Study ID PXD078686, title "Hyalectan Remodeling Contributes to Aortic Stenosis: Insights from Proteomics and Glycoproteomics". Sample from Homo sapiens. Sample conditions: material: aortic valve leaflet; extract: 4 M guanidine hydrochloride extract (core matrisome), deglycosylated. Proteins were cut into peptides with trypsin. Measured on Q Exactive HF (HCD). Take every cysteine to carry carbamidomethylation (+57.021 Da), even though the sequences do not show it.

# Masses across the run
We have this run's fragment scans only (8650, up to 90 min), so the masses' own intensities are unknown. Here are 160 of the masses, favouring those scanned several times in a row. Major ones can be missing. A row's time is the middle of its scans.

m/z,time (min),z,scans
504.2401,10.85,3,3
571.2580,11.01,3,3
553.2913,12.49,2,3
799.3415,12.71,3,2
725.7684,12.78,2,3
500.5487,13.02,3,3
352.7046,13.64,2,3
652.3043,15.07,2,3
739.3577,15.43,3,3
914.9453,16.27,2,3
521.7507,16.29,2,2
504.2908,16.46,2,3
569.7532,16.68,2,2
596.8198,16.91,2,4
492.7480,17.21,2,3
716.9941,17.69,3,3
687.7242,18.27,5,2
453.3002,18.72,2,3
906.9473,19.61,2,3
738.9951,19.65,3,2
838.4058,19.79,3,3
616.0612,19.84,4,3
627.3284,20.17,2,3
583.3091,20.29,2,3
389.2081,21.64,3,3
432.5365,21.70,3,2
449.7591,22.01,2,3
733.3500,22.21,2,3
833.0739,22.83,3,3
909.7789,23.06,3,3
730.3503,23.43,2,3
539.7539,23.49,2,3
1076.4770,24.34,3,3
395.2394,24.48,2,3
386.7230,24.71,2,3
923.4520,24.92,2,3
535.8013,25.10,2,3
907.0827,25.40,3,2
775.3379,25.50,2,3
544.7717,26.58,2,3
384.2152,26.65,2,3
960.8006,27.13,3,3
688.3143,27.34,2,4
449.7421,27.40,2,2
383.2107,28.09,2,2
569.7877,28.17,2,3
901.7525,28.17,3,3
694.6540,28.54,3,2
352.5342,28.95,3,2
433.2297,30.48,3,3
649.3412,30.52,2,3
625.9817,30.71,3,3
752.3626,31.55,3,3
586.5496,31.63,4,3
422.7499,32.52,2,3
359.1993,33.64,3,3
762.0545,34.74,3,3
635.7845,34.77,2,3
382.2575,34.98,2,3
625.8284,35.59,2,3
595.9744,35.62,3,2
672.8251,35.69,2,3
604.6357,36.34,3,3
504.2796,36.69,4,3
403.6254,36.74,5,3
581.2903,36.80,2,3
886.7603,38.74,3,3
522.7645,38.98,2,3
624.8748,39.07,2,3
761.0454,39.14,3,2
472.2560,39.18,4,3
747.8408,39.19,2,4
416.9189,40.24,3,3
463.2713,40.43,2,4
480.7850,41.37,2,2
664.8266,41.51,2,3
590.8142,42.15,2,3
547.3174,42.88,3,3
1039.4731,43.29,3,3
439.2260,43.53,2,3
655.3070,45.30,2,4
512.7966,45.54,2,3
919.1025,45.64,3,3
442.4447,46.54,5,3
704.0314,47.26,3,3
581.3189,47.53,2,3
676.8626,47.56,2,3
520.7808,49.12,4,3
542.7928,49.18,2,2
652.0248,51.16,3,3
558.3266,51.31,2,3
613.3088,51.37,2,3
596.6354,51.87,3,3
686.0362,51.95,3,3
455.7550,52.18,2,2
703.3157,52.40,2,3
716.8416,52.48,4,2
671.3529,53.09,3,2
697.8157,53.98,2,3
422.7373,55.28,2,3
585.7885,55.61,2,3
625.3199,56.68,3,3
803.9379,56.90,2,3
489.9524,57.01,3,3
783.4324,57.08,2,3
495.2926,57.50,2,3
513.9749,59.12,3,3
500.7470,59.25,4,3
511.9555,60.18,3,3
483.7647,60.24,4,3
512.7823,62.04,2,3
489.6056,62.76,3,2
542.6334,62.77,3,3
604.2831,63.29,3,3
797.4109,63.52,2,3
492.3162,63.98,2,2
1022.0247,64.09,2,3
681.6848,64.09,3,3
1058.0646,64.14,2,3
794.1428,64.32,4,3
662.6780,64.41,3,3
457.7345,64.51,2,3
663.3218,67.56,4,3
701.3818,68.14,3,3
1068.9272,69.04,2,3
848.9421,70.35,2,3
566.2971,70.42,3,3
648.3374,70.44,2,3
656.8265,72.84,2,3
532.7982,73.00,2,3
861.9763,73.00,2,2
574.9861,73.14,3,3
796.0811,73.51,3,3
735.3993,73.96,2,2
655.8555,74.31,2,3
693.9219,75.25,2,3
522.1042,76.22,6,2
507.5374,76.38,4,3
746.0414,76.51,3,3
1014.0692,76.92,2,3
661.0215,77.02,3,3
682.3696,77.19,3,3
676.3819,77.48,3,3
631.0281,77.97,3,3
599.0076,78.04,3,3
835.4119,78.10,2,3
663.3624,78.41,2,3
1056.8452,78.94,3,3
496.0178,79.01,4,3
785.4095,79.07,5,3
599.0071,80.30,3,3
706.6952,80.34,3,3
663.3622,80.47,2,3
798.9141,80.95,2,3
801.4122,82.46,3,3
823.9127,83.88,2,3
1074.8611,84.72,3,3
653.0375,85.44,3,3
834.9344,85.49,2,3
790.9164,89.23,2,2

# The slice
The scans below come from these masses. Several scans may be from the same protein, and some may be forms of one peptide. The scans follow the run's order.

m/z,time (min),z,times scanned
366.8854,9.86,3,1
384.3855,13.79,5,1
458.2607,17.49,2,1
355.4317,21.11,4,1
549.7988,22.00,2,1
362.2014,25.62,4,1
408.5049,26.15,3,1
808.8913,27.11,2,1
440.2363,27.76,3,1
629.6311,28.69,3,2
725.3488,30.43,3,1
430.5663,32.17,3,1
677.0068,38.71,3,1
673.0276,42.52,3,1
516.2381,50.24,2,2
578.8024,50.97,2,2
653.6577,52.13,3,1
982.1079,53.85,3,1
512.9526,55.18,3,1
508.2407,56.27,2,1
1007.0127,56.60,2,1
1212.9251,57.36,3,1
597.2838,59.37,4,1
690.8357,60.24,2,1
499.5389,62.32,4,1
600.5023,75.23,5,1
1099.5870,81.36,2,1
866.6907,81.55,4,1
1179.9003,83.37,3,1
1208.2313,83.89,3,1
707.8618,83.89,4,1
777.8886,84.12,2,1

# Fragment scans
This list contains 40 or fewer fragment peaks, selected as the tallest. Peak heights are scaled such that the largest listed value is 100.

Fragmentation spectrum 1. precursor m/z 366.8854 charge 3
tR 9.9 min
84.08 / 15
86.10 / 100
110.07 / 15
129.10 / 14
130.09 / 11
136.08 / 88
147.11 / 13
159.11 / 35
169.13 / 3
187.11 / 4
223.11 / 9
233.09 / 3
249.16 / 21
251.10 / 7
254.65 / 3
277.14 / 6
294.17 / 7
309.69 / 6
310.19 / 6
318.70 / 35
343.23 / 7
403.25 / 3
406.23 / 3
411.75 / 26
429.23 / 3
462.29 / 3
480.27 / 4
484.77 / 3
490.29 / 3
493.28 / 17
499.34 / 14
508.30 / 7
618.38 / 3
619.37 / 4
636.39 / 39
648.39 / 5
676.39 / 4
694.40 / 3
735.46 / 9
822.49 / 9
Peak labels: 84.08 = imm(K-NH3) | 86.10 = imm(L/I) | 110.07 = imm(H) | 129.10 = y1-H2O | 130.09 = y1-NH3 | 136.08 = imm(Y) | 147.11 = y1 | 159.11 = int. SV-CO | 187.11 = int. SV | 223.11 = int. YS-CO | 233.09 = int. YS-H2O | 249.16 = a2 | 251.10 = int. YS | 294.17 = int. HR | 310.19 = y5-NH3 2+ | 318.70 = y5 2+ | 343.23 = y3 | 411.75 = y7 2+ | 480.27 = int. SVHR | 484.77 = y8-NH3 2+ | 490.29 = int. VHRP | 493.28 = y8 2+ | 499.34 = y4 | 619.37 = y5-NH3 | 636.39 = y5 | 735.46 = y6 | 822.49 = y7
Possible peptides:
1) LYSVHRPVK - 99%
From: Microfibrillar-associated protein 5 (MFAP5, Q13361)

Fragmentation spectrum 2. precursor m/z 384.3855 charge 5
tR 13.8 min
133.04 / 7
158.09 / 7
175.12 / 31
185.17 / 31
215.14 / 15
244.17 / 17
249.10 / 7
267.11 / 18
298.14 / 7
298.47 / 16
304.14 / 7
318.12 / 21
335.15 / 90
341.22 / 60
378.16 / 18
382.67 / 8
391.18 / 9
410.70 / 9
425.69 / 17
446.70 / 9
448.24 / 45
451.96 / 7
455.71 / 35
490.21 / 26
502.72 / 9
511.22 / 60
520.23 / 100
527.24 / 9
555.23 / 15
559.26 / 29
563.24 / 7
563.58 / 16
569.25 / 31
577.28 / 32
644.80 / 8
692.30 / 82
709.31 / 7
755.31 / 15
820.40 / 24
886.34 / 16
Peak labels: 133.04 = imm(C(cam)) | 158.09 = y1-NH3 | 175.12 = y1 | 185.17 = a2 | 249.10 = int. EH-H2O | 267.11 = int. EH | 318.12 = y2-NH3 | 335.15 = y2 | 410.70 = y6 2+ | 448.24 = y3 | 555.23 = int. CKEH | 559.26 = y4-H2O | 569.25 = y13 3+ | 577.28 = y4 | 644.80 = y10 2+ | 692.30 = y5 | 709.31 = y11 2+ | 820.40 = y6
Possible peptides:
1) LVCKEHEAMKDELCR - 99%
From: Microfibrillar-associated protein 5 (MFAP5, Q13361)

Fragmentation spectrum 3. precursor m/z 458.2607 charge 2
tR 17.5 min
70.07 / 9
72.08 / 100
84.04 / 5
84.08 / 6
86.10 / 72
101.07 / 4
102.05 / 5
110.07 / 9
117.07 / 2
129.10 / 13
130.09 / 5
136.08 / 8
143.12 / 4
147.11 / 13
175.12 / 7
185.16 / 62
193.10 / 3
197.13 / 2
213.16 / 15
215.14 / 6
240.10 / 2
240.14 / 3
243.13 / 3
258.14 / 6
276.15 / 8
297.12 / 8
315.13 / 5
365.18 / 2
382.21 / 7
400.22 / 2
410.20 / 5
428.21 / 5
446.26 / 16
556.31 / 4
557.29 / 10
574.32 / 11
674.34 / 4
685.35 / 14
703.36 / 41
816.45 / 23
Peak labels: 72.08 = imm(V) | 84.04 = imm(E-H2O) | 84.08 = imm(K-NH3) | 86.10 = imm(L/I) | 101.07 = imm(Q) | 102.05 = imm(E) | 129.10 = y1-H2O | 130.09 = y1-NH3 | 147.11 = y1 | 185.16 = a2 | 213.16 = b2 | 215.14 = int. LE-CO | 243.13 = int. LE | 258.14 = y2-H2O | 276.15 = y2 | 297.12 = int. EQG-H2O | 315.13 = int. EQG | 400.22 = y7-NH3 2+ | 428.21 = int. LEQG | 446.26 = y4 | 556.31 = y5-H2O | 557.29 = y5-NH3 | 574.32 = y5 | 685.35 = y6-H2O | 703.36 = y6 | 816.45 = y7
Possible peptides:
1) VLEQGLEK - 99%
From: Olfactomedin-like protein 1 (OLFML1, Q6UWY5)

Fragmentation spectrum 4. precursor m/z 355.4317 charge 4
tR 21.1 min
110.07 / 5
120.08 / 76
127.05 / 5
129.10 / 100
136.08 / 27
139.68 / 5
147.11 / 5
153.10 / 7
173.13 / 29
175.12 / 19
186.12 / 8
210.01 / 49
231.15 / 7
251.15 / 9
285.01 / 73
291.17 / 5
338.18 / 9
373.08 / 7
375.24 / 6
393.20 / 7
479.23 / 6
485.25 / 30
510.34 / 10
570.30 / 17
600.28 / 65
Peak labels: 120.08 = imm(F) | 136.08 = imm(Y) | 175.12 = y1 | 186.12 = int. GK | 338.18 = y2 | 375.24 = b3 | 393.20 = y6 2+ | 485.25 = y3 | 600.28 = y4
Possible peptides:
1) KVFSGDGKDFYR - 99%
From: Complement component C7 (C7, P10643)

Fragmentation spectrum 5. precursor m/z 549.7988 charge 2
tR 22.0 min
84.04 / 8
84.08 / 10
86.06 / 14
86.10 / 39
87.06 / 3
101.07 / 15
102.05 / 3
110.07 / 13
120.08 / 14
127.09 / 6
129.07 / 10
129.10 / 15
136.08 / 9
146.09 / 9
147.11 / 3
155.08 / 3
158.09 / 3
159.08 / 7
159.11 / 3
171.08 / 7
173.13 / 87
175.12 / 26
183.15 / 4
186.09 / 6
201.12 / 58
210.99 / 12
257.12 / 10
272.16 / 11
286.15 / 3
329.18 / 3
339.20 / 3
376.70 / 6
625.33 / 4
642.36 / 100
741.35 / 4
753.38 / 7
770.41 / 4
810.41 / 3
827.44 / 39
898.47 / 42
Peak labels: 84.08 = imm(K-NH3) | 86.10 = imm(L/I) | 101.07 = int. AG-CO | 110.07 = imm(H) | 129.07 = int. AG | 129.10 = y1-H2O | 147.11 = y1 | 159.08 = int. SA | 173.13 = a2 | 201.12 = b2 | 272.16 = b3 | 329.18 = b4 | 376.70 = y7-H2O 2+ | 753.38 = y7-NH3 | 770.41 = y7 | 810.41 = y8-NH3 | 827.44 = y8 | 898.47 = y9
Possible peptides:
1) LSAGSVDHKGK - 90%
From: Osteocrin (OSTN, P61366)

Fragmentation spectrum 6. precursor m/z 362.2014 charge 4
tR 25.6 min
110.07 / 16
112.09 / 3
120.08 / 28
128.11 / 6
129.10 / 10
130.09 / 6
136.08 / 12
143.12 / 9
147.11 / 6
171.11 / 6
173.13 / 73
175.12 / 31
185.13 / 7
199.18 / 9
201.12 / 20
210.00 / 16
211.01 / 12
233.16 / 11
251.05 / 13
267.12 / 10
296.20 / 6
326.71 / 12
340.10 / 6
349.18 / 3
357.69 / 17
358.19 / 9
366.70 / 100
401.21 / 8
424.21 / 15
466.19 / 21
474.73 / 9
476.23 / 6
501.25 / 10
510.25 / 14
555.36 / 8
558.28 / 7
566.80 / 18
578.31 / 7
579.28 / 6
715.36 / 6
Peak labels: 110.07 = imm(H) | 112.09 = imm(R-NH3) | 136.08 = imm(Y) | 173.13 = a2 | 175.12 = y1 | 185.13 = int. IA | 201.12 = b2 | 296.20 = b3-H2O | 358.19 = y5-NH3 2+ | 366.70 = y5 2+ | 424.21 = y6 2+ | 474.73 = y7 2+ | 501.25 = y8-H2O 2+ | 510.25 = y8 2+ | 558.28 = b10 2+ | 566.80 = y9 2+ | 578.31 = y4-NH3 | 715.36 = y5-NH3
Possible peptides:
1) LSIIATDHTYRR - 99%
From: Collagen alpha-1(VI) chain (COL6A1, P12109)

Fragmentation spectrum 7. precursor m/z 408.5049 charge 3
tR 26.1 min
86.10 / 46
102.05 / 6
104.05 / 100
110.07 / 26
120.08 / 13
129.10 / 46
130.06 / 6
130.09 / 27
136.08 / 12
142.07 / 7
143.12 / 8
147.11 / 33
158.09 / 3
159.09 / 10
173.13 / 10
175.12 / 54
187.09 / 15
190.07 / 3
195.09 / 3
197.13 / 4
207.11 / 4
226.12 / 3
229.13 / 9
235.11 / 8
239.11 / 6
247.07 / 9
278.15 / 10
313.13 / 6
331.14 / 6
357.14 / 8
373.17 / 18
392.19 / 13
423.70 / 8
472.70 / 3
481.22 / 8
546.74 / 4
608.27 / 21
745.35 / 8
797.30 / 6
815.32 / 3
Peak labels: 104.05 = imm(M) | 110.07 = imm(H) | 129.10 = y1-H2O | 130.09 = y1-NH3 | 147.11 = y1 | 159.09 = imm(W) | 195.09 = int. HG | 239.11 = int. TH | 247.07 = int. MD | 278.15 = y2 | 313.13 = int. GSW-H2O | 331.14 = int. GSW | 373.17 = y6 2+ | 423.70 = y7 2+ | 472.70 = y8-NH3 2+ | 481.22 = y8 2+ | 546.74 = y9 2+ | 745.35 = y6
Possible peptides:
1) MMDTHGSWMK - 99%
From: Olfactomedin-like protein 1 (OLFML1, Q6UWY5)

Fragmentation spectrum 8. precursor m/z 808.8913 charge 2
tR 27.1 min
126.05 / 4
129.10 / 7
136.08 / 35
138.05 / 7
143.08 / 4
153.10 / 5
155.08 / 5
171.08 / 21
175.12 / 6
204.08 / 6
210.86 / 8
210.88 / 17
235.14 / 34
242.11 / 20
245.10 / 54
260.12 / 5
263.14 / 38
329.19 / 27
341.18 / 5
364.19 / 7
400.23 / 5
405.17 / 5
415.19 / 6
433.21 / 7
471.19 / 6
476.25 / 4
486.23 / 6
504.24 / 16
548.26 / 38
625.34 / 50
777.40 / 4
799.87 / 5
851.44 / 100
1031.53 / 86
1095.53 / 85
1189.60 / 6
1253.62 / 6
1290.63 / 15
Peak labels: 136.08 = imm(Y) | 155.08 = int. PG | 175.12 = y1 | 235.14 = a2 | 242.11 = int. TSA-H2O | 245.10 = int. PM[+15.9949] | 260.12 = int. TSA | 263.14 = b2 | 329.19 = y3 | 364.19 = b3 | 400.23 = y4 | 433.21 = b4-H2O | 471.19 = int. PM[+15.9949]PE | 504.24 = b5-H2O | 548.26 = y10 2+ | 625.34 = y6 | 851.44 = y8 | 1031.53 = y10-CH4SO | 1095.53 = y10 | 1189.60 = y12-CH4SO
Possible peptides:
1) YVTSAPM[+15.9949]PEPQAPGR - 99%
From: Immunoglobulin heavy constant mu (IGHM, P01871) (or a close relative)

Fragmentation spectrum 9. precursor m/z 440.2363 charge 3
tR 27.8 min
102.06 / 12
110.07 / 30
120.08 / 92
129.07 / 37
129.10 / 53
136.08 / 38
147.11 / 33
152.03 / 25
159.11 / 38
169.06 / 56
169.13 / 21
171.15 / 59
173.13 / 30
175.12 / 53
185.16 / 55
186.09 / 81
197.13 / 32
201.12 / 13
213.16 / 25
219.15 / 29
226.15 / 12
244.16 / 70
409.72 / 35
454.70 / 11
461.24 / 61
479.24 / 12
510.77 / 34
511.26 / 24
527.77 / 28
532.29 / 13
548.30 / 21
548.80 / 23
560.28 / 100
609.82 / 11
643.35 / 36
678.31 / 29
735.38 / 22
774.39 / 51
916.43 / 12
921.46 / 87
Peak labels: 102.06 = imm(E) | 120.08 = imm(F) | 129.10 = y1-H2O | 147.11 = y1 | 169.06 = b2-NH3 | 186.09 = b2 | 226.15 = y2-H2O | 244.16 = y2 | 461.24 = y7 2+ | 510.77 = y8 2+ | 643.35 = y5 | 774.39 = y6 | 921.46 = y7
Possible peptides:
1) GQIVFMNREPK - 99%
From: Complement C4-B (C4B, P0C0L5) (or a close relative)

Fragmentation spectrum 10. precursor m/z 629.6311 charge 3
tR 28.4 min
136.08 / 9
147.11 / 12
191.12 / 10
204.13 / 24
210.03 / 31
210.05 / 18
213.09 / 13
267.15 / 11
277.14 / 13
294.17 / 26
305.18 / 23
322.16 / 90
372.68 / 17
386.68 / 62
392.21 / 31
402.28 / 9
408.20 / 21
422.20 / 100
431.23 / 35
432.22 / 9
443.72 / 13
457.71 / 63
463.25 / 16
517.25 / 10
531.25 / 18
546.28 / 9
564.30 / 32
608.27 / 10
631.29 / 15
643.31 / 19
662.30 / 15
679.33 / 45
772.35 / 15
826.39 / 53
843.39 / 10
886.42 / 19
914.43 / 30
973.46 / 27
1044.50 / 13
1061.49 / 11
Peak labels: 147.11 = y1 | 204.13 = y2 | 213.09 = int. PD | 277.14 = b2-NH3 | 294.17 = b2 | 305.18 = y3 | 322.16 = b5 2+ | 386.68 = b6 2+ | 392.21 = y4 | 422.20 = b7 2+ | 431.23 = b3 | 457.71 = b8 2+ | 463.25 = y5 | 531.25 = b9 2+ | 564.30 = y6 | 643.31 = b5 | 662.30 = b11 2+ | 679.33 = y7 | 772.35 = b6 | 826.39 = y8 | 843.39 = b7 | 886.42 = a8 | 914.43 = b8 | 973.46 = y9 | 1044.50 = y10 | 1061.49 = b9
Possible peptides:
1) HRHPDEAAFFDTASTGK - 99%
From: Fibrinogen alpha chain (FGA, P02671)

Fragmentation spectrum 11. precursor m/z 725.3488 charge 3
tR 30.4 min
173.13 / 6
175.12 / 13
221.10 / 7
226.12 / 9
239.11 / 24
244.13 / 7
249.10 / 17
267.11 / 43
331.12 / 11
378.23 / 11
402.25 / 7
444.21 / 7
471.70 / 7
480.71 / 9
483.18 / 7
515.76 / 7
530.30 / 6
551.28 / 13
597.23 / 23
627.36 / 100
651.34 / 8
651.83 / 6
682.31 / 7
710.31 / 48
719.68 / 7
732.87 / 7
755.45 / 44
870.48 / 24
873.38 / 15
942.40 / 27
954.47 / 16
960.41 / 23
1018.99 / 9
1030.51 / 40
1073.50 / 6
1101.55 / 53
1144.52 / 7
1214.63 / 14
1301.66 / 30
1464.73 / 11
Peak labels: 175.12 = y1 | 226.12 = int. PQ | 239.11 = a2 | 244.13 = int. DK | 249.10 = b2-H2O | 267.11 = b2 | 331.12 = int. SEN | 378.23 = y6 2+ | 402.25 = y3 | 444.21 = int. SENL | 471.70 = b8-H2O 2+ | 480.71 = b8 2+ | 483.18 = b4 | 515.76 = y8 2+ | 530.30 = y4 | 551.28 = y9 2+ | 597.23 = b5 | 627.36 = y5 | 651.34 = y11 2+ | 682.31 = a6 | 710.31 = b6 | 719.68 = parent-NH3 3+ | 732.87 = y12 2+ | 755.45 = y6 | 870.48 = y7 | 873.38 = b7 | 942.40 = b8-H2O | 954.47 = y16 2+ | 960.41 = b8 | 1018.99 = y17 2+ | 1030.51 = y8 | 1073.50 = b9 | 1101.55 = y9 | 1144.52 = b10 | 1214.63 = y10 | 1301.66 = y11 | 1464.73 = y12
Possible peptides:
1) HESENLYSIACDKPQQVR - 99%
From: Collagen alpha-2(VI) chain (COL6A2, P12110)

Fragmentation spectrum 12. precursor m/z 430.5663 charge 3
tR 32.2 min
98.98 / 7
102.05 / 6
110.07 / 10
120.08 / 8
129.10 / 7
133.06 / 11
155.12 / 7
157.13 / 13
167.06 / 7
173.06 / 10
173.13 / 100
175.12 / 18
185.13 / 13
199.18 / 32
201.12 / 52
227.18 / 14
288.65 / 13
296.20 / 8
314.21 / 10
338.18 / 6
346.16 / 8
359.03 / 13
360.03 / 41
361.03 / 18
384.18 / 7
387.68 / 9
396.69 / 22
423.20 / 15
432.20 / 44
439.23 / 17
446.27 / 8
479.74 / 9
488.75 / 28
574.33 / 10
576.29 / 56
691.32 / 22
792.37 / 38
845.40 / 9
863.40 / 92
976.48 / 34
Against scan 6, this peptide measures about 156.10 Da lighter. Recurring here: scan 6's b2 and y1. Moved by the same mass, divided by the ion's charge: that scan's y5 2+ to 288.65 (y4 2+ here), y6 2+ to 346.16 (y5 2+ here), y7 2+ to 396.69 (y6 2+ here), y8 2+ to 432.20 (y7 2+ here), y9 2+ to 488.75 (y8 2+ here).
Peak labels: 110.07 = imm(H) | 157.13 = int. IA-CO | 173.13 = a2 | 175.12 = y1 | 185.13 = int. IA | 199.18 = int. II-CO | 201.12 = b2 | 227.18 = int. II | 288.65 = y4 2+ | 296.20 = b3-H2O | 314.21 = b3 | 338.18 = y2 | 346.16 = y5 2+ | 387.68 = y6-H2O 2+ | 396.69 = y6 2+ | 423.20 = y7-H2O 2+ | 432.20 = y7 2+ | 439.23 = y3 | 479.74 = y8-H2O 2+ | 488.75 = y8 2+ | 576.29 = y4 | 691.32 = y5 | 792.37 = y6 | 845.40 = y7-H2O | 863.40 = y7 | 976.48 = y8
Possible peptides:
1) LSIIATDHTYR - 99%
From: Collagen alpha-1(VI) chain (COL6A1, P12109)

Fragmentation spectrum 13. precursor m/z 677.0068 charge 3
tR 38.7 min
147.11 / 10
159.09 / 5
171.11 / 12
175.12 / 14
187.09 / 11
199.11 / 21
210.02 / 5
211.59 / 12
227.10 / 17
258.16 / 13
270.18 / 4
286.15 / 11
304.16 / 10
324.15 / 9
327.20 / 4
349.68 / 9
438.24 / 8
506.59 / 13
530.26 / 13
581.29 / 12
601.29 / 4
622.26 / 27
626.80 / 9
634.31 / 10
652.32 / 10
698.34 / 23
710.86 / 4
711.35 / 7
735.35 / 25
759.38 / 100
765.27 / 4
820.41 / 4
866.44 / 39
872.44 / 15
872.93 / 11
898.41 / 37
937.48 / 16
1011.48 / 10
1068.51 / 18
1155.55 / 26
Peak labels: 159.09 = imm(W) | 175.12 = y1 | 199.11 = int. PE-CO | 227.10 = int. PE | 258.16 = a2 | 286.15 = b2 | 304.16 = y2 | 324.15 = int. PEP | 349.68 = y6 2+ | 530.26 = y4 | 601.29 = y5 | 698.34 = y6 | 710.86 = y13 2+ | 759.38 = y14 2+ | 866.44 = y8 | 872.44 = y16 2+ | 937.48 = y9
Possible peptides:
1) VWPEPPEEKAPAPAPEER - 99%
From: Adipocyte enhancer-binding protein 1 (AEBP1, Q8IUX7)

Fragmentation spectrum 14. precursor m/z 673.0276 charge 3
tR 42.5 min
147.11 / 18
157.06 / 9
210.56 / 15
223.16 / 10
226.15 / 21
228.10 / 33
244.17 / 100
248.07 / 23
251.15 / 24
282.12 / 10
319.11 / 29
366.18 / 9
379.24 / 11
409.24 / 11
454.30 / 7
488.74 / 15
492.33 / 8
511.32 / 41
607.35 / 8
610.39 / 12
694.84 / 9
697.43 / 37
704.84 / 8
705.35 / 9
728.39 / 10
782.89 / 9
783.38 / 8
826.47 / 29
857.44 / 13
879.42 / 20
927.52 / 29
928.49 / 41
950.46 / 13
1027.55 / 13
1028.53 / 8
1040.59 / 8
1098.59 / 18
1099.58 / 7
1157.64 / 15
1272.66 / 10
Peak labels: -
Possible peptides: unidentified
Seems to contain ions of: SCAVAEYGVYVK, 2+, precursor 673.33. Ions: 147.11 = y1 | 248.07 = b2 | 319.11 = b3 | 409.24 = y3 | 728.39 = y6 | 857.44 = y7 | 1027.55 = y9

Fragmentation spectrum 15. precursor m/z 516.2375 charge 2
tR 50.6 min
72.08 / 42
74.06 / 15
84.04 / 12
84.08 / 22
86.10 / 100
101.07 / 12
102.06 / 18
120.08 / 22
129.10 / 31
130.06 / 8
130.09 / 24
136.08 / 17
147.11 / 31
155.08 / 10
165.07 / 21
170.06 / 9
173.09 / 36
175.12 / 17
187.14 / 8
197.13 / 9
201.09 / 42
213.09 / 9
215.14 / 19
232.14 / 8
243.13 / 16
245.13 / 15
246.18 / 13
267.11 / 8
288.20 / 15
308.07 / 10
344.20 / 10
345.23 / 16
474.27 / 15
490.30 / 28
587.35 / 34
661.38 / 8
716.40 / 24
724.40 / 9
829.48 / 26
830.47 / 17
Peak labels: 72.08 = imm(V) | 84.08 = imm(K-NH3) | 120.08 = imm(F) | 129.10 = y1-H2O | 130.09 = y1-NH3 | 147.11 = y1 | 246.18 = y2 | 308.07 = b2 | 344.20 = int. PFV | 490.30 = y4 | 724.40 = y6
Possible peptides:
1) M[+15.9949]CSFPFVK - 99%
From: Complement factor H-related protein 5 (CFHR5, Q9BXR6)
Looks chimeric with: AELELELGR, 2+, precursor 515.28. Ions: 175.12 = y1 | 201.09 = b2 | 232.14 = y2 | 345.23 = y3 | 474.27 = y4 | 587.35 = y5 | 716.40 = y6 | 829.48 = y7

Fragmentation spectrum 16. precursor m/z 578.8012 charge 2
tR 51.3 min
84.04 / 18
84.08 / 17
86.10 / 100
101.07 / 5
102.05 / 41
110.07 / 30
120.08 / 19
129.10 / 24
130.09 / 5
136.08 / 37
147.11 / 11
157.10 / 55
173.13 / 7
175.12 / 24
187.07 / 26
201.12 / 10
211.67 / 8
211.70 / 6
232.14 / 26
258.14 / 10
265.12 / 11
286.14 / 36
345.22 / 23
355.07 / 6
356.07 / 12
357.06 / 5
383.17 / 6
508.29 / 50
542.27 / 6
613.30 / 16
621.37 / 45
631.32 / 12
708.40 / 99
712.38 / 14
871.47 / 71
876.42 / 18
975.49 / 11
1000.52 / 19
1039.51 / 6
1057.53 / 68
Peak labels: 84.04 = imm(E-H2O) | 86.10 = imm(L/I) | 102.05 = imm(E) | 129.10 = a2 | 136.08 = imm(Y) | 157.10 = b2 | 173.13 = int. SL-CO | 175.12 = y1 | 187.07 = int. GE | 201.12 = int. SL | 232.14 = y2 | 258.14 = a3 | 286.14 = b3 | 345.22 = y3 | 508.29 = y4 | 621.37 = y5 | 708.40 = y6 | 871.47 = y7 | 1039.51 = y9-H2O | 1057.53 = y9
Possible peptides:
1) VGEYSLYIGR - 99%
From: Serum amyloid P-component (APCS, P02743)

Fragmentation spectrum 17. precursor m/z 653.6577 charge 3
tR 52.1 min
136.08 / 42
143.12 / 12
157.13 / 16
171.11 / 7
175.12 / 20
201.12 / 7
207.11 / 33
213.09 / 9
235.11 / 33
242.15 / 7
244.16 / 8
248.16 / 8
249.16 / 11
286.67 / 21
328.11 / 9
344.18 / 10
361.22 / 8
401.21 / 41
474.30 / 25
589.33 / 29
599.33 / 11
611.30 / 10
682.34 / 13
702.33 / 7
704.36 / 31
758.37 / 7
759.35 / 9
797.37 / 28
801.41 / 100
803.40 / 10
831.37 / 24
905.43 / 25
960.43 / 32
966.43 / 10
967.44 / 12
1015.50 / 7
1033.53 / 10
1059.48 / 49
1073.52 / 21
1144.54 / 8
Peak labels: 175.12 = y1 | 201.12 = int. IS | 213.09 = int. PD | 328.11 = int. PDD | 361.22 = y3 | 401.21 = y7 2+ | 474.30 = y4 | 589.33 = y5 | 702.33 = b6 | 704.36 = y6 | 801.41 = y7 | 831.37 = b7 | 1015.50 = y9 | 1059.48 = b9
Possible peptides:
1) KISEEDELDVPDDISVR - 99%
From: Fibronectin type III domain-containing protein 1 (FNDC1, Q4ZHG4)
Looks chimeric with: YALYDASFETK, 2+, precursor 654.31. Ions: 235.11 = b2 | 248.16 = y2 | 611.30 = y5 | 682.34 = y6 | 797.37 = y7 | 960.43 = y8 | 1073.52 = y9

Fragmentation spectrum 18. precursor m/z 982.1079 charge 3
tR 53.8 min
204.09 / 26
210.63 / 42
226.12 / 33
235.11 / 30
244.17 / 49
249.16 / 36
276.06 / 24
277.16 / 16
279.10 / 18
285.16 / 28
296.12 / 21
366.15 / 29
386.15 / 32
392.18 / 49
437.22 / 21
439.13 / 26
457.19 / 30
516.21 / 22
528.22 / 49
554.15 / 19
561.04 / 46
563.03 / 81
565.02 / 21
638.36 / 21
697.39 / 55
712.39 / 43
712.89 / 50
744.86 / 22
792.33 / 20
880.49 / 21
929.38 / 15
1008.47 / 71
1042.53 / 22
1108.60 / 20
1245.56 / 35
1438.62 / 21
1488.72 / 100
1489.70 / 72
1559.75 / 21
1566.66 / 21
Peak labels: 244.17 = y2 | 249.16 = a2 | 277.16 = b2 | 386.15 = int. PQC | 392.18 = b3 | 439.13 = int. DYC | 457.19 = int. PQCA | 528.22 = int. PQCAA | 697.39 = y6 | 744.86 = y13 2+ | 929.38 = b7 | 1008.47 = y18 2+ | 1042.53 = y9 | 1488.72 = y13 | 1559.75 = y14
Possible peptides:
1) LYDYCDVPQCAAPSFDCGKPQVEPK - 90%
From: Plasminogen (PLG, P00747)

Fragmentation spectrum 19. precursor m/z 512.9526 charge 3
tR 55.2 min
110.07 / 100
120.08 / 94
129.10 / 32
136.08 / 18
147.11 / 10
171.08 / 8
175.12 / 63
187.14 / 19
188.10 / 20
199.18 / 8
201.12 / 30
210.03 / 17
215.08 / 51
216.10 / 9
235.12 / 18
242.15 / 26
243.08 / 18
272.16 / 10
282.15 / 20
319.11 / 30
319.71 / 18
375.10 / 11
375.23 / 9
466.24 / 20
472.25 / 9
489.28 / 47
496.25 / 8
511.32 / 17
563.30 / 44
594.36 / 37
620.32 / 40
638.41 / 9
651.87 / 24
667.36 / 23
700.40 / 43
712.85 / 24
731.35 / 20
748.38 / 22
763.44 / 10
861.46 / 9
Peak labels: 110.07 = imm(H) | 120.08 = imm(F) | 175.12 = y1 | 235.12 = b2 | 319.71 = y5 2+ | 594.36 = y10 2+ | 638.41 = y5 | 651.87 = y11 2+ | 700.40 = y12 2+
Possible peptides:
1) HPDAALFFPPLRR - 90%
From: Matrix metalloproteinase-28 (MMP28, Q9H239)

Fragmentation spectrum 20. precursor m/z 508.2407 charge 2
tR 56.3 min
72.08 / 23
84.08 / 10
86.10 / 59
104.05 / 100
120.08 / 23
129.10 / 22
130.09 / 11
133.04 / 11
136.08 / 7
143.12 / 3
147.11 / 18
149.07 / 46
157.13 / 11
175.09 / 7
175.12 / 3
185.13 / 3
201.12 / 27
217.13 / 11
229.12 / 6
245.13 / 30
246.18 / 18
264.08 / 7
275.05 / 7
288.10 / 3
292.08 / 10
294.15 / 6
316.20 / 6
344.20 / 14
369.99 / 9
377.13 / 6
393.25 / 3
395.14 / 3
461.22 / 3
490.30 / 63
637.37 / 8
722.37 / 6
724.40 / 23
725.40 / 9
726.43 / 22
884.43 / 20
Compared with scan 15, the neutral mass is about 15.99 Da lighter. Recurring here: scan 15's y1, y2, y4 and y6. Shifted by that mass: that scan's b2 to 292.08.
Peak labels: 72.08 = imm(V) | 84.08 = imm(K-NH3) | 104.05 = imm(M) | 120.08 = imm(F) | 129.10 = y1-H2O | 130.09 = y1-NH3 | 133.04 = imm(C(cam)) | 147.11 = y1 | 217.13 = int. FP-CO | 245.13 = int. FP | 246.18 = y2 | 264.08 = a2 | 292.08 = b2 | 344.20 = int. PFV | 377.13 = int. CSF-H2O | 393.25 = y3 | 395.14 = int. CSF | 490.30 = y4 | 637.37 = y5 | 724.40 = y6 | 884.43 = y7
Possible peptides:
1) MCSFPFVK - 99%
From: Complement factor H-related protein 5 (CFHR5, Q9BXR6)

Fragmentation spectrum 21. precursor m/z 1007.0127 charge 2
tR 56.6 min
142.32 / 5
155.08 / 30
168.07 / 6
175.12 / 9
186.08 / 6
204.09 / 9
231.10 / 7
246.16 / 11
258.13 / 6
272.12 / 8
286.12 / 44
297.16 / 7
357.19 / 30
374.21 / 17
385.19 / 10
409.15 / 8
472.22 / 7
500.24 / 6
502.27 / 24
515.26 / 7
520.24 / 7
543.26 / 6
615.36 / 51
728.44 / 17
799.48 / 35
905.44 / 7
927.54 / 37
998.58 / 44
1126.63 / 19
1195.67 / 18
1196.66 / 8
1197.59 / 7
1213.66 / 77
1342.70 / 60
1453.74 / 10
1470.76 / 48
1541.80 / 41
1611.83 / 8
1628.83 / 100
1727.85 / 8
Peak labels: 155.08 = b2 | 175.12 = y1 | 246.16 = y2 | 258.13 = a3 | 286.12 = b3 | 357.19 = a4 | 374.21 = y3 | 385.19 = b4 | 472.22 = b5 | 502.27 = y4 | 515.26 = a6 | 543.26 = b6 | 615.36 = y5 | 728.44 = y6 | 799.48 = y7 | 927.54 = y8 | 1126.63 = y10 | 1213.66 = y11 | 1342.70 = y12 | 1453.74 = y13-NH3 | 1470.76 = y13 | 1541.80 = y14 | 1628.83 = y15
Possible peptides:
1) GPMVSAQESQAQAILQQAR - 99%
From: Collagen alpha-1(V) chain (COL5A1, P20908)

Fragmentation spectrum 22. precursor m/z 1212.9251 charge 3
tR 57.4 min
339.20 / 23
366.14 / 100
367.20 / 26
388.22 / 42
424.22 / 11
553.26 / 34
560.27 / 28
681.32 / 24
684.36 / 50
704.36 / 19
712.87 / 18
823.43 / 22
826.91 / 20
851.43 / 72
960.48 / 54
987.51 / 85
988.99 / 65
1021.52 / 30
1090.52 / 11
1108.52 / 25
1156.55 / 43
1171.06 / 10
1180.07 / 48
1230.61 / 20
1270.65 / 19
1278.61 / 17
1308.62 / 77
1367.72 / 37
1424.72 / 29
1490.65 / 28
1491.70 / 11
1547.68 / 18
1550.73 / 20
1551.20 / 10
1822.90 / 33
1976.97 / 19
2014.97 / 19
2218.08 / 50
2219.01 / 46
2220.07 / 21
Peak labels: -
Possible peptides: none found

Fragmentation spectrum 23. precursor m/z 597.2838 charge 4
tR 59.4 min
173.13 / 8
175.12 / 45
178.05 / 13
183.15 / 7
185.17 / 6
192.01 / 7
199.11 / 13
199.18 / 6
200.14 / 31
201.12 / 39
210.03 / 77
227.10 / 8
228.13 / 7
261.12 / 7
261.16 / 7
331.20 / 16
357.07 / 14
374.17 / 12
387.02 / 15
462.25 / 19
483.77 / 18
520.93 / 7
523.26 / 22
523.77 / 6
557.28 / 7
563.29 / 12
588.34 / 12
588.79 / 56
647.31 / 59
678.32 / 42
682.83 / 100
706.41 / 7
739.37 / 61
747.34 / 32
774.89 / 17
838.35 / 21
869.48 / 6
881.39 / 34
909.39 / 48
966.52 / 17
Peak labels: 175.12 = y1 | 462.25 = b4 | 557.28 = y4-NH3 | 563.29 = b5 | 588.79 = y9 2+ | 678.32 = b6 | 838.35 = b7 | 881.39 = a8 | 909.39 = b8
Possible peptides:
1) RGTFTDCALAN[+0.9840]MTEQIRQDR as its M+2 isotope - 85%
From: Collagen alpha-2(VI) chain (COL6A2, P12110)

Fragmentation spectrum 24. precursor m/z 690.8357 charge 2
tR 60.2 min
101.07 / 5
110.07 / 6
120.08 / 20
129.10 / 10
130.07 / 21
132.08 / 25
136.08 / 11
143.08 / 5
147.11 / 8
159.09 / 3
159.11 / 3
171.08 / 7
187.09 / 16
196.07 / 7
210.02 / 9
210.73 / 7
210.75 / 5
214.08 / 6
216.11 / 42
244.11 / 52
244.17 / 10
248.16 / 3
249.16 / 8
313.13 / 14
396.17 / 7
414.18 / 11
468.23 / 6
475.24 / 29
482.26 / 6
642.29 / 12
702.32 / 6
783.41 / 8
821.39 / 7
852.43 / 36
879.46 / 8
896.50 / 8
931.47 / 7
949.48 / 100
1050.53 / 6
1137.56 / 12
Peak labels: 120.08 = imm(F) | 129.10 = y1-H2O | 147.11 = y1 | 159.09 = imm(W) | 216.11 = a2 | 244.11 = b2 | 248.16 = y2 | 313.13 = b3-H2O | 414.18 = b4-H2O | 468.23 = int. PPIC | 475.24 = y8 2+ | 482.26 = y4 | 642.29 = y5 | 702.32 = int. PPICSF | 852.43 = y7 | 931.47 = y8-H2O | 949.48 = y8 | 1050.53 = y9 | 1137.56 = y10
Possible peptides:
1) GWSTPPICSFTK - 99%
From: Complement factor H-related protein 5 (CFHR5, Q9BXR6)

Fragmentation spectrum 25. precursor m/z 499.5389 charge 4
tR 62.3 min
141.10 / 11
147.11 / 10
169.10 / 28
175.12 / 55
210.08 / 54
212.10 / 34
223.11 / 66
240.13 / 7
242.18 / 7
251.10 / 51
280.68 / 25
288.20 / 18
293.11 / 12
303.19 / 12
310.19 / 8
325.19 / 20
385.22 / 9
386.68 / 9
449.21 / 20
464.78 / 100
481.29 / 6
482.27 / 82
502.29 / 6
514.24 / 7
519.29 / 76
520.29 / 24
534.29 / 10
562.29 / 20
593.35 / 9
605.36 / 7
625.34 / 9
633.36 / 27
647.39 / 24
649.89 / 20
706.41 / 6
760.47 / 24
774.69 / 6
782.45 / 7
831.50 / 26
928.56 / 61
Peak labels: 147.11 = y1 | 240.13 = int. APA | 310.19 = y9 3+ | 464.78 = y9 2+ | 519.29 = y5 | 534.29 = b9 2+ | 605.36 = a5 | 625.34 = y12 2+ | 633.36 = b5 | 647.39 = y6 | 760.47 = y7 | 831.50 = y8 | 928.56 = y9
Possible peptides:
1) VKEYILSYAPALKPFGAK - 90%
From: Fibronectin type III domain-containing protein 1 (FNDC1, Q4ZHG4)

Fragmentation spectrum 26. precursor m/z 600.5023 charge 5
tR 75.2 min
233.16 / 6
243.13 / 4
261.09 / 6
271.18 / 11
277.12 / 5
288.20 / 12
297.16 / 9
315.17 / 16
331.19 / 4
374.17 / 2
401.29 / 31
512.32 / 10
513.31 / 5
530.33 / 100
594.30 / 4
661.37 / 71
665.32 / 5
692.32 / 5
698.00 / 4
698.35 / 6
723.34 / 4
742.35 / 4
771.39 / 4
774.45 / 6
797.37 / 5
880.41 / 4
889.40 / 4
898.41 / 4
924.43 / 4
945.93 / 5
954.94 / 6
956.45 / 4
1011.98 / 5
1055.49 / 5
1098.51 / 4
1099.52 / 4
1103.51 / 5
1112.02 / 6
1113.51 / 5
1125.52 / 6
Peak labels: 243.13 = int. EI | 261.09 = int. ME | 271.18 = y2-NH3 | 277.12 = int. FE | 288.20 = y2 | 297.16 = b3-H2O | 315.17 = b3 | 331.19 = y5 2+ | 374.17 = int. IME | 401.29 = y3 | 512.32 = y4-H2O | 530.33 = y4 | 661.37 = y5 | 774.45 = y6 | 1103.51 = b19-NH3 2+ | 1112.02 = b19 2+ | 1125.52 = b9
Possible peptides:
1) NSLFEYQKN[+0.9840]NKDSHSLTTNIMEILR as its M+2 isotope - 50%
2) NSLFEYQKNN[+0.9840]KDSHSLTTNIMEILR as its M+2 isotope - 15%
3) NSLFEYQKNNKDSHSLTTN[+0.9840]IMEILR as its M+2 isotope - 10%
4) NSLFEYQ[+0.9840]KNNKDSHSLTTNIMEILR as its M+2 isotope - 10%
From: Fibrinogen alpha chain (FGA, P02671)

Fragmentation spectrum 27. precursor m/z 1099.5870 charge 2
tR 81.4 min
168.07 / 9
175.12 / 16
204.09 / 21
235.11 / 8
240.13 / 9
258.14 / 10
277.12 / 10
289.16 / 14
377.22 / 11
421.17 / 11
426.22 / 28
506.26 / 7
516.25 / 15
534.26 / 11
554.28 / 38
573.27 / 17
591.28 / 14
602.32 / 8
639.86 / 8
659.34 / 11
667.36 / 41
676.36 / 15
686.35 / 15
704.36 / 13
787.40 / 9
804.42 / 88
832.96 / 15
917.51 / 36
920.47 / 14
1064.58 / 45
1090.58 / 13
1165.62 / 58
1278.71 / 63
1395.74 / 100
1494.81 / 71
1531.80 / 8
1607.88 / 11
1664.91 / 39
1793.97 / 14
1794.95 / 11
Peak labels: 175.12 = y1 | 235.11 = int. SF | 240.13 = b3-H2O | 258.14 = b3 | 277.12 = int. FE | 289.16 = y2 | 421.17 = int. GSFE | 426.22 = y3 | 506.26 = a5 | 516.25 = b5-H2O | 534.26 = b5 | 554.28 = y4 | 573.27 = b6-H2O | 591.28 = b6 | 639.86 = y10 2+ | 667.36 = y5 | 676.36 = a7 | 686.35 = b7-H2O | 704.36 = b7 | 787.40 = y6-NH3 | 804.42 = y6 | 917.51 = y7 | 1064.58 = y8 | 1165.62 = y9 | 1278.71 = y10
Possible peptides:
1) LGSFEGLVN[+0.9840]LTFIHLQHNR as its M+2 isotope - 85%
2) LGSFEGLVNLTFIHLQHNR as its M+3 isotope - 5%
From: Lumican (LUM, P51884)

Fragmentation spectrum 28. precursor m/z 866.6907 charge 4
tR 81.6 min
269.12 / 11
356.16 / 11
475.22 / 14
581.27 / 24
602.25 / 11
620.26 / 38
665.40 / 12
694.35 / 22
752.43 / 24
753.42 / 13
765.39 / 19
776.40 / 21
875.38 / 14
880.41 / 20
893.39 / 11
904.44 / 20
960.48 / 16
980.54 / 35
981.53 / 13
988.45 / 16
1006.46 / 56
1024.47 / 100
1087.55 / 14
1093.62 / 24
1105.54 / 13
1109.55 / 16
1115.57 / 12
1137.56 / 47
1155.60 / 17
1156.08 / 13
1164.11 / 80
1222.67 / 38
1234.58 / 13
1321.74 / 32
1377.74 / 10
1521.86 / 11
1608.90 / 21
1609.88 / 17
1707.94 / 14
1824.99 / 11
Peak labels: 475.22 = b9-H2O 2+ | 581.27 = b5 | 665.40 = y5 | 694.35 = b6 | 752.43 = y6 | 765.39 = b7 | 880.41 = b8 | 980.54 = y8 | 1006.46 = b10-H2O | 1024.47 = b10 | 1093.62 = y9 | 1109.55 = a11 | 1137.56 = b11 | 1222.67 = y10 | 1321.74 = y11 | 1521.86 = y13 | 1608.90 = y14 | 1707.94 = y15
Possible peptides:
1) LSHNELADSGIPGN[+0.9840]SFNVSSLVELDLSYNKLK as its M+2 isotope - 40%
2) LSHNELADSGIPGNSFN[+0.9840]VSSLVELDLSYNKLK as its M+2 isotope - 35%
3) LSHNELADSGIPGNSFNVSSLVELDLSYNKLK as its M+3 isotope - 10%
From: Lumican (LUM, P51884)

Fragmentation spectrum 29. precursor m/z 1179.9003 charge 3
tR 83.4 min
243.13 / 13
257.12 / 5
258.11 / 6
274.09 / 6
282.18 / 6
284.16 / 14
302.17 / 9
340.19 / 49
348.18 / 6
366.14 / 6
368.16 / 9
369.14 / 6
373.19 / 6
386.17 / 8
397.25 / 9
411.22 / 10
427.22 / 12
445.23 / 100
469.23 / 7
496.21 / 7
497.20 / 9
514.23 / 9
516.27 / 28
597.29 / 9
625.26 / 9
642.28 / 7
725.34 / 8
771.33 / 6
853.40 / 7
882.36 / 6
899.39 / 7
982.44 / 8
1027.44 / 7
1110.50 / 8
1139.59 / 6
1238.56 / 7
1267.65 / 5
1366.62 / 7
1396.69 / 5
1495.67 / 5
Peak labels: 243.13 = int. EL | 257.12 = int. QQ | 258.11 = int. EQ | 282.18 = int. LAP | 284.16 = b3-H2O | 302.17 = b3 | 340.19 = int. LPE | 348.18 = y3 | 368.16 = int. EQQ-H2O | 373.19 = int. QML | 386.17 = int. EQQ | 397.25 = b4-H2O | 411.22 = int. APLE | 427.22 = y4-H2O | 445.23 = y4 | 469.23 = int. PELE | 514.23 = int. EQQQ | 516.27 = y5 | 597.29 = int. PELEQ | 725.34 = int. PELEQQ | 1139.59 = b10 | 1267.65 = b11 | 1396.69 = b12
Possible peptides:
1) TLSLPELEQQQEQQQEQQQEQVQMLAPLES - 60%
From: Apolipoprotein A-IV (APOA4, P06727), if the peptide is right

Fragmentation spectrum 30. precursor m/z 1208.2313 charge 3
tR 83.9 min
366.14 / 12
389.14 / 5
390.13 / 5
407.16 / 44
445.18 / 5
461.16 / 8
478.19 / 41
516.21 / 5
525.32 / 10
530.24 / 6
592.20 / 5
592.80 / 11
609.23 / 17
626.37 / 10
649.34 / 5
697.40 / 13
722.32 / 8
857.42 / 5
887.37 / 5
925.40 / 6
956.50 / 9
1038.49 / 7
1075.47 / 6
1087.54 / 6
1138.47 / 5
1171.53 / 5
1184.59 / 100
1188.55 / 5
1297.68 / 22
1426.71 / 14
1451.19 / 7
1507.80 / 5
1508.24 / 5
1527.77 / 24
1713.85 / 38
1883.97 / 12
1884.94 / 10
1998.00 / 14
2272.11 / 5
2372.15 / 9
Peak labels: 389.14 = b3-H2O | 390.13 = b3-NH3 | 407.16 = b3 | 461.16 = b4-NH3 | 478.19 = b4 | 525.32 = y4 | 592.20 = b5-NH3 | 592.80 = y10 2+ | 609.23 = b5 | 626.37 = y5 | 649.34 = y11 2+ | 697.40 = y6 | 722.32 = b6 | 857.42 = y14 2+ | 956.50 = y8 | 1087.54 = y9 | 1138.47 = b10 | 1184.59 = y10 | 1297.68 = y11 | 1426.71 = y12 | 1451.19 = y25 2+ | 1527.77 = y13 | 1713.85 = y14 | 1883.97 = y16 | 1998.00 = y17 | 2372.15 = y20
Possible peptides:
1) NEYAMIGNNMITCINGIWTELPMCVATHQLK - 90%
From: Complement factor H-related protein 5 (CFHR5, Q9BXR6)

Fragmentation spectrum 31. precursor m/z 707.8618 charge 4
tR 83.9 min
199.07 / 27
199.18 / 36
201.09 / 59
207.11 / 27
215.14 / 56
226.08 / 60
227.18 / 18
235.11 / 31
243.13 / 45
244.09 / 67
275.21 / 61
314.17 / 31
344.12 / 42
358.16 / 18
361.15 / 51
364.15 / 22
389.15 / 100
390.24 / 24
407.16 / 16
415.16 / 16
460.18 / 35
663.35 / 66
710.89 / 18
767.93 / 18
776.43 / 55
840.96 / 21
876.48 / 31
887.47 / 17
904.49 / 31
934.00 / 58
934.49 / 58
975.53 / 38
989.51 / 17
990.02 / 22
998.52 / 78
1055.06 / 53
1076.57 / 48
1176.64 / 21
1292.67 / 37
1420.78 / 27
Peak labels: 226.08 = b2-H2O | 244.09 = b2 | 275.21 = y2 | 314.17 = int. AEL | 358.16 = int. LED | 364.15 = int. YAE | 389.15 = b3-H2O | 390.24 = y3 | 407.16 = b3 | 460.18 = b4-H2O | 663.35 = y5 | 776.43 = y6 | 887.47 = y7-NH3 | 904.49 = y7 | 975.53 = y8 | 1076.57 = y9
Possible peptides:
1) ENYAELLEDAFLKN[+0.9840]VTAQICIDKK as its M+2 isotope - 75%
2) ENYAELLEDAFLKNVTAQICIDKK as its M+3 isotope - 15%
From: Collagen alpha-1(VI) chain (COL6A1, P12109)

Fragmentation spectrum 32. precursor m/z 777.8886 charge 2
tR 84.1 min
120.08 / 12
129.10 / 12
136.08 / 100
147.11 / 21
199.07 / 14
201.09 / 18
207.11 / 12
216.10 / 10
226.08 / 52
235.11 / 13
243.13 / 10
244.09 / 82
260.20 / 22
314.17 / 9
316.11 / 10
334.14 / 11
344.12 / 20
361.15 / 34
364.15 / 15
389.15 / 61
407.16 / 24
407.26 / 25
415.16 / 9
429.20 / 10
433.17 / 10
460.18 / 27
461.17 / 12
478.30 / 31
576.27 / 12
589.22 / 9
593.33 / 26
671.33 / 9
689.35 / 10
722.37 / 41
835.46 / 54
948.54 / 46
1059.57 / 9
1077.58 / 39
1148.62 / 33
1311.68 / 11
Peak labels: 120.08 = imm(F) | 129.10 = y1-H2O | 136.08 = imm(Y) | 147.11 = y1 | 201.09 = int. AE | 207.11 = int. YA-CO | 216.10 = a2 | 226.08 = b2-H2O | 235.11 = int. YA | 243.13 = int. EL | 244.09 = b2 | 260.20 = y2 | 314.17 = int. AEL | 316.11 = int. EDA | 334.14 = int. DAF | 364.15 = int. YAE | 389.15 = b3-H2O | 407.16 = b3 | 407.26 = y3 | 429.20 = int. LEDA | 460.18 = b4-H2O | 478.30 = y4 | 589.22 = b5-H2O | 593.33 = y5 | 722.37 = y6 | 835.46 = y7 | 948.54 = y8 | 1059.57 = y9-H2O | 1077.58 = y9 | 1148.62 = y10 | 1311.68 = y11
Possible peptides:
1) ENYAELLEDAFLK - 99%
From: Collagen alpha-1(VI) chain (COL6A1, P12109)

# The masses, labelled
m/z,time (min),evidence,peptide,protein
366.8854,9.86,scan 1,LYSVHRPVK,MFAP5
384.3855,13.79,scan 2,LVCKEHEAMKDELCR,MFAP5
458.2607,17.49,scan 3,VLEQGLEK,OLFML1
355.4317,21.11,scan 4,KVFSGDGKDFYR,C7
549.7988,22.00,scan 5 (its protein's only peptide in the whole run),LSAGSVDHKGK,OSTN (rests on one peptide)
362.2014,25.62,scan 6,LSIIATDHTYRR,COL6A1
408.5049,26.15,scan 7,MMDTHGSWMK,OLFML1
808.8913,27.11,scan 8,YVTSAPM[+15.9949]PEPQAPGR,IGHM (or a close relative)
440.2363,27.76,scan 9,GQIVFMNREPK,C4B (or a close relative)
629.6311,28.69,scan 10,HRHPDEAAFFDTASTGK,FGA
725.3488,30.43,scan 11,HESENLYSIACDKPQQVR,COL6A2
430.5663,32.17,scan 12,LSIIATDHTYR,COL6A1
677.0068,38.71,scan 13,VWPEPPEEKAPAPAPEER,AEBP1
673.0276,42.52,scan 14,unknown,-
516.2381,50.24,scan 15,M[+15.9949]CSFPFVK,CFHR5
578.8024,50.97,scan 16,VGEYSLYIGR,APCS
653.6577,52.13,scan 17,KISEEDELDVPDDISVR,FNDC1
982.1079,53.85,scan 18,LYDYCDVPQCAAPSFDCGKPQVEPK,PLG
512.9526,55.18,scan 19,HPDAALFFPPLRR,MMP28
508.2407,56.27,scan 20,MCSFPFVK,CFHR5
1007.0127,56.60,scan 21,GPMVSAQESQAQAILQQAR,COL5A1
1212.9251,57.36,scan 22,unknown,-
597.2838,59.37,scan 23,RGTFTDCALAN[+0.9840]MTEQIRQDR as its M+2 isotope,COL6A2
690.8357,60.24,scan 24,GWSTPPICSFTK,CFHR5
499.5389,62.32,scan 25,VKEYILSYAPALKPFGAK,FNDC1
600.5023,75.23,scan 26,NSLFEYQKN[+0.9840]NKDSHSLTTNIMEILR as its M+2 isotope (uncertain),FGA
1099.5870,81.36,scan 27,LGSFEGLVN[+0.9840]LTFIHLQHNR as its M+2 isotope,LUM
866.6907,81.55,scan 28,LSHNELADSGIPGN[+0.9840]SFNVSSLVELDLSYNKLK as its M+2 isotope (uncertain),LUM
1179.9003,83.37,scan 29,TLSLPELEQQQEQQQEQQQEQVQMLAPLES (uncertain),"APOA4, if the peptide is right"
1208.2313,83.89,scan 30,NEYAMIGNNMITCINGIWTELPMCVATHQLK,CFHR5
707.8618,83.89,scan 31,ENYAELLEDAFLKN[+0.9840]VTAQICIDKK as its M+2 isotope (uncertain),COL6A1
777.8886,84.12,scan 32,ENYAELLEDAFLK,COL6A1

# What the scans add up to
- Scans 1 and 2: 2 peptides of Microfibrillar-associated protein 5 (MFAP5, Q13361). These scans cover residues 94-102 and 127-141 of its 173 residues.
- Scans 3 and 7: 2 peptides of Olfactomedin-like protein 1 (OLFML1, Q6UWY5). These scans cover residues 41-48 and 157-166 of its 402 residues.
- Scans 6, 12, 31 and 32: 4 peptides of Collagen alpha-1(VI) chain (COL6A1, P12109). These scans cover residues 200-211 and 791-814 of its 1028 residues.
- Scans 10 and 26: 2 peptides of Fibrinogen alpha chain (FGA, P02671). These scans cover residues 90-114 and 511-527 of its 866 residues.
- Scans 11 and 23: 2 peptides of Collagen alpha-2(VI) chain (COL6A2, P12110). These scans cover residues 130-149 and 767-784 of its 1019 residues.
- Scans 15, 20, 24 and 30: 3 peptides of Complement factor H-related protein 5 (CFHR5, Q9BXR6). These scans cover residues 86-93, 133-144 and 299-329 of its 569 residues.
- Scans 17 and 25: 2 peptides of Fibronectin type III domain-containing protein 1 (FNDC1, Q4ZHG4). These scans cover residues 253-269 and 392-409 of its 1894 residues.
- Scans 27 and 28: 2 peptides of Lumican (LUM, P51884). These scans cover residues 152-170 and 236-267 of its 338 residues.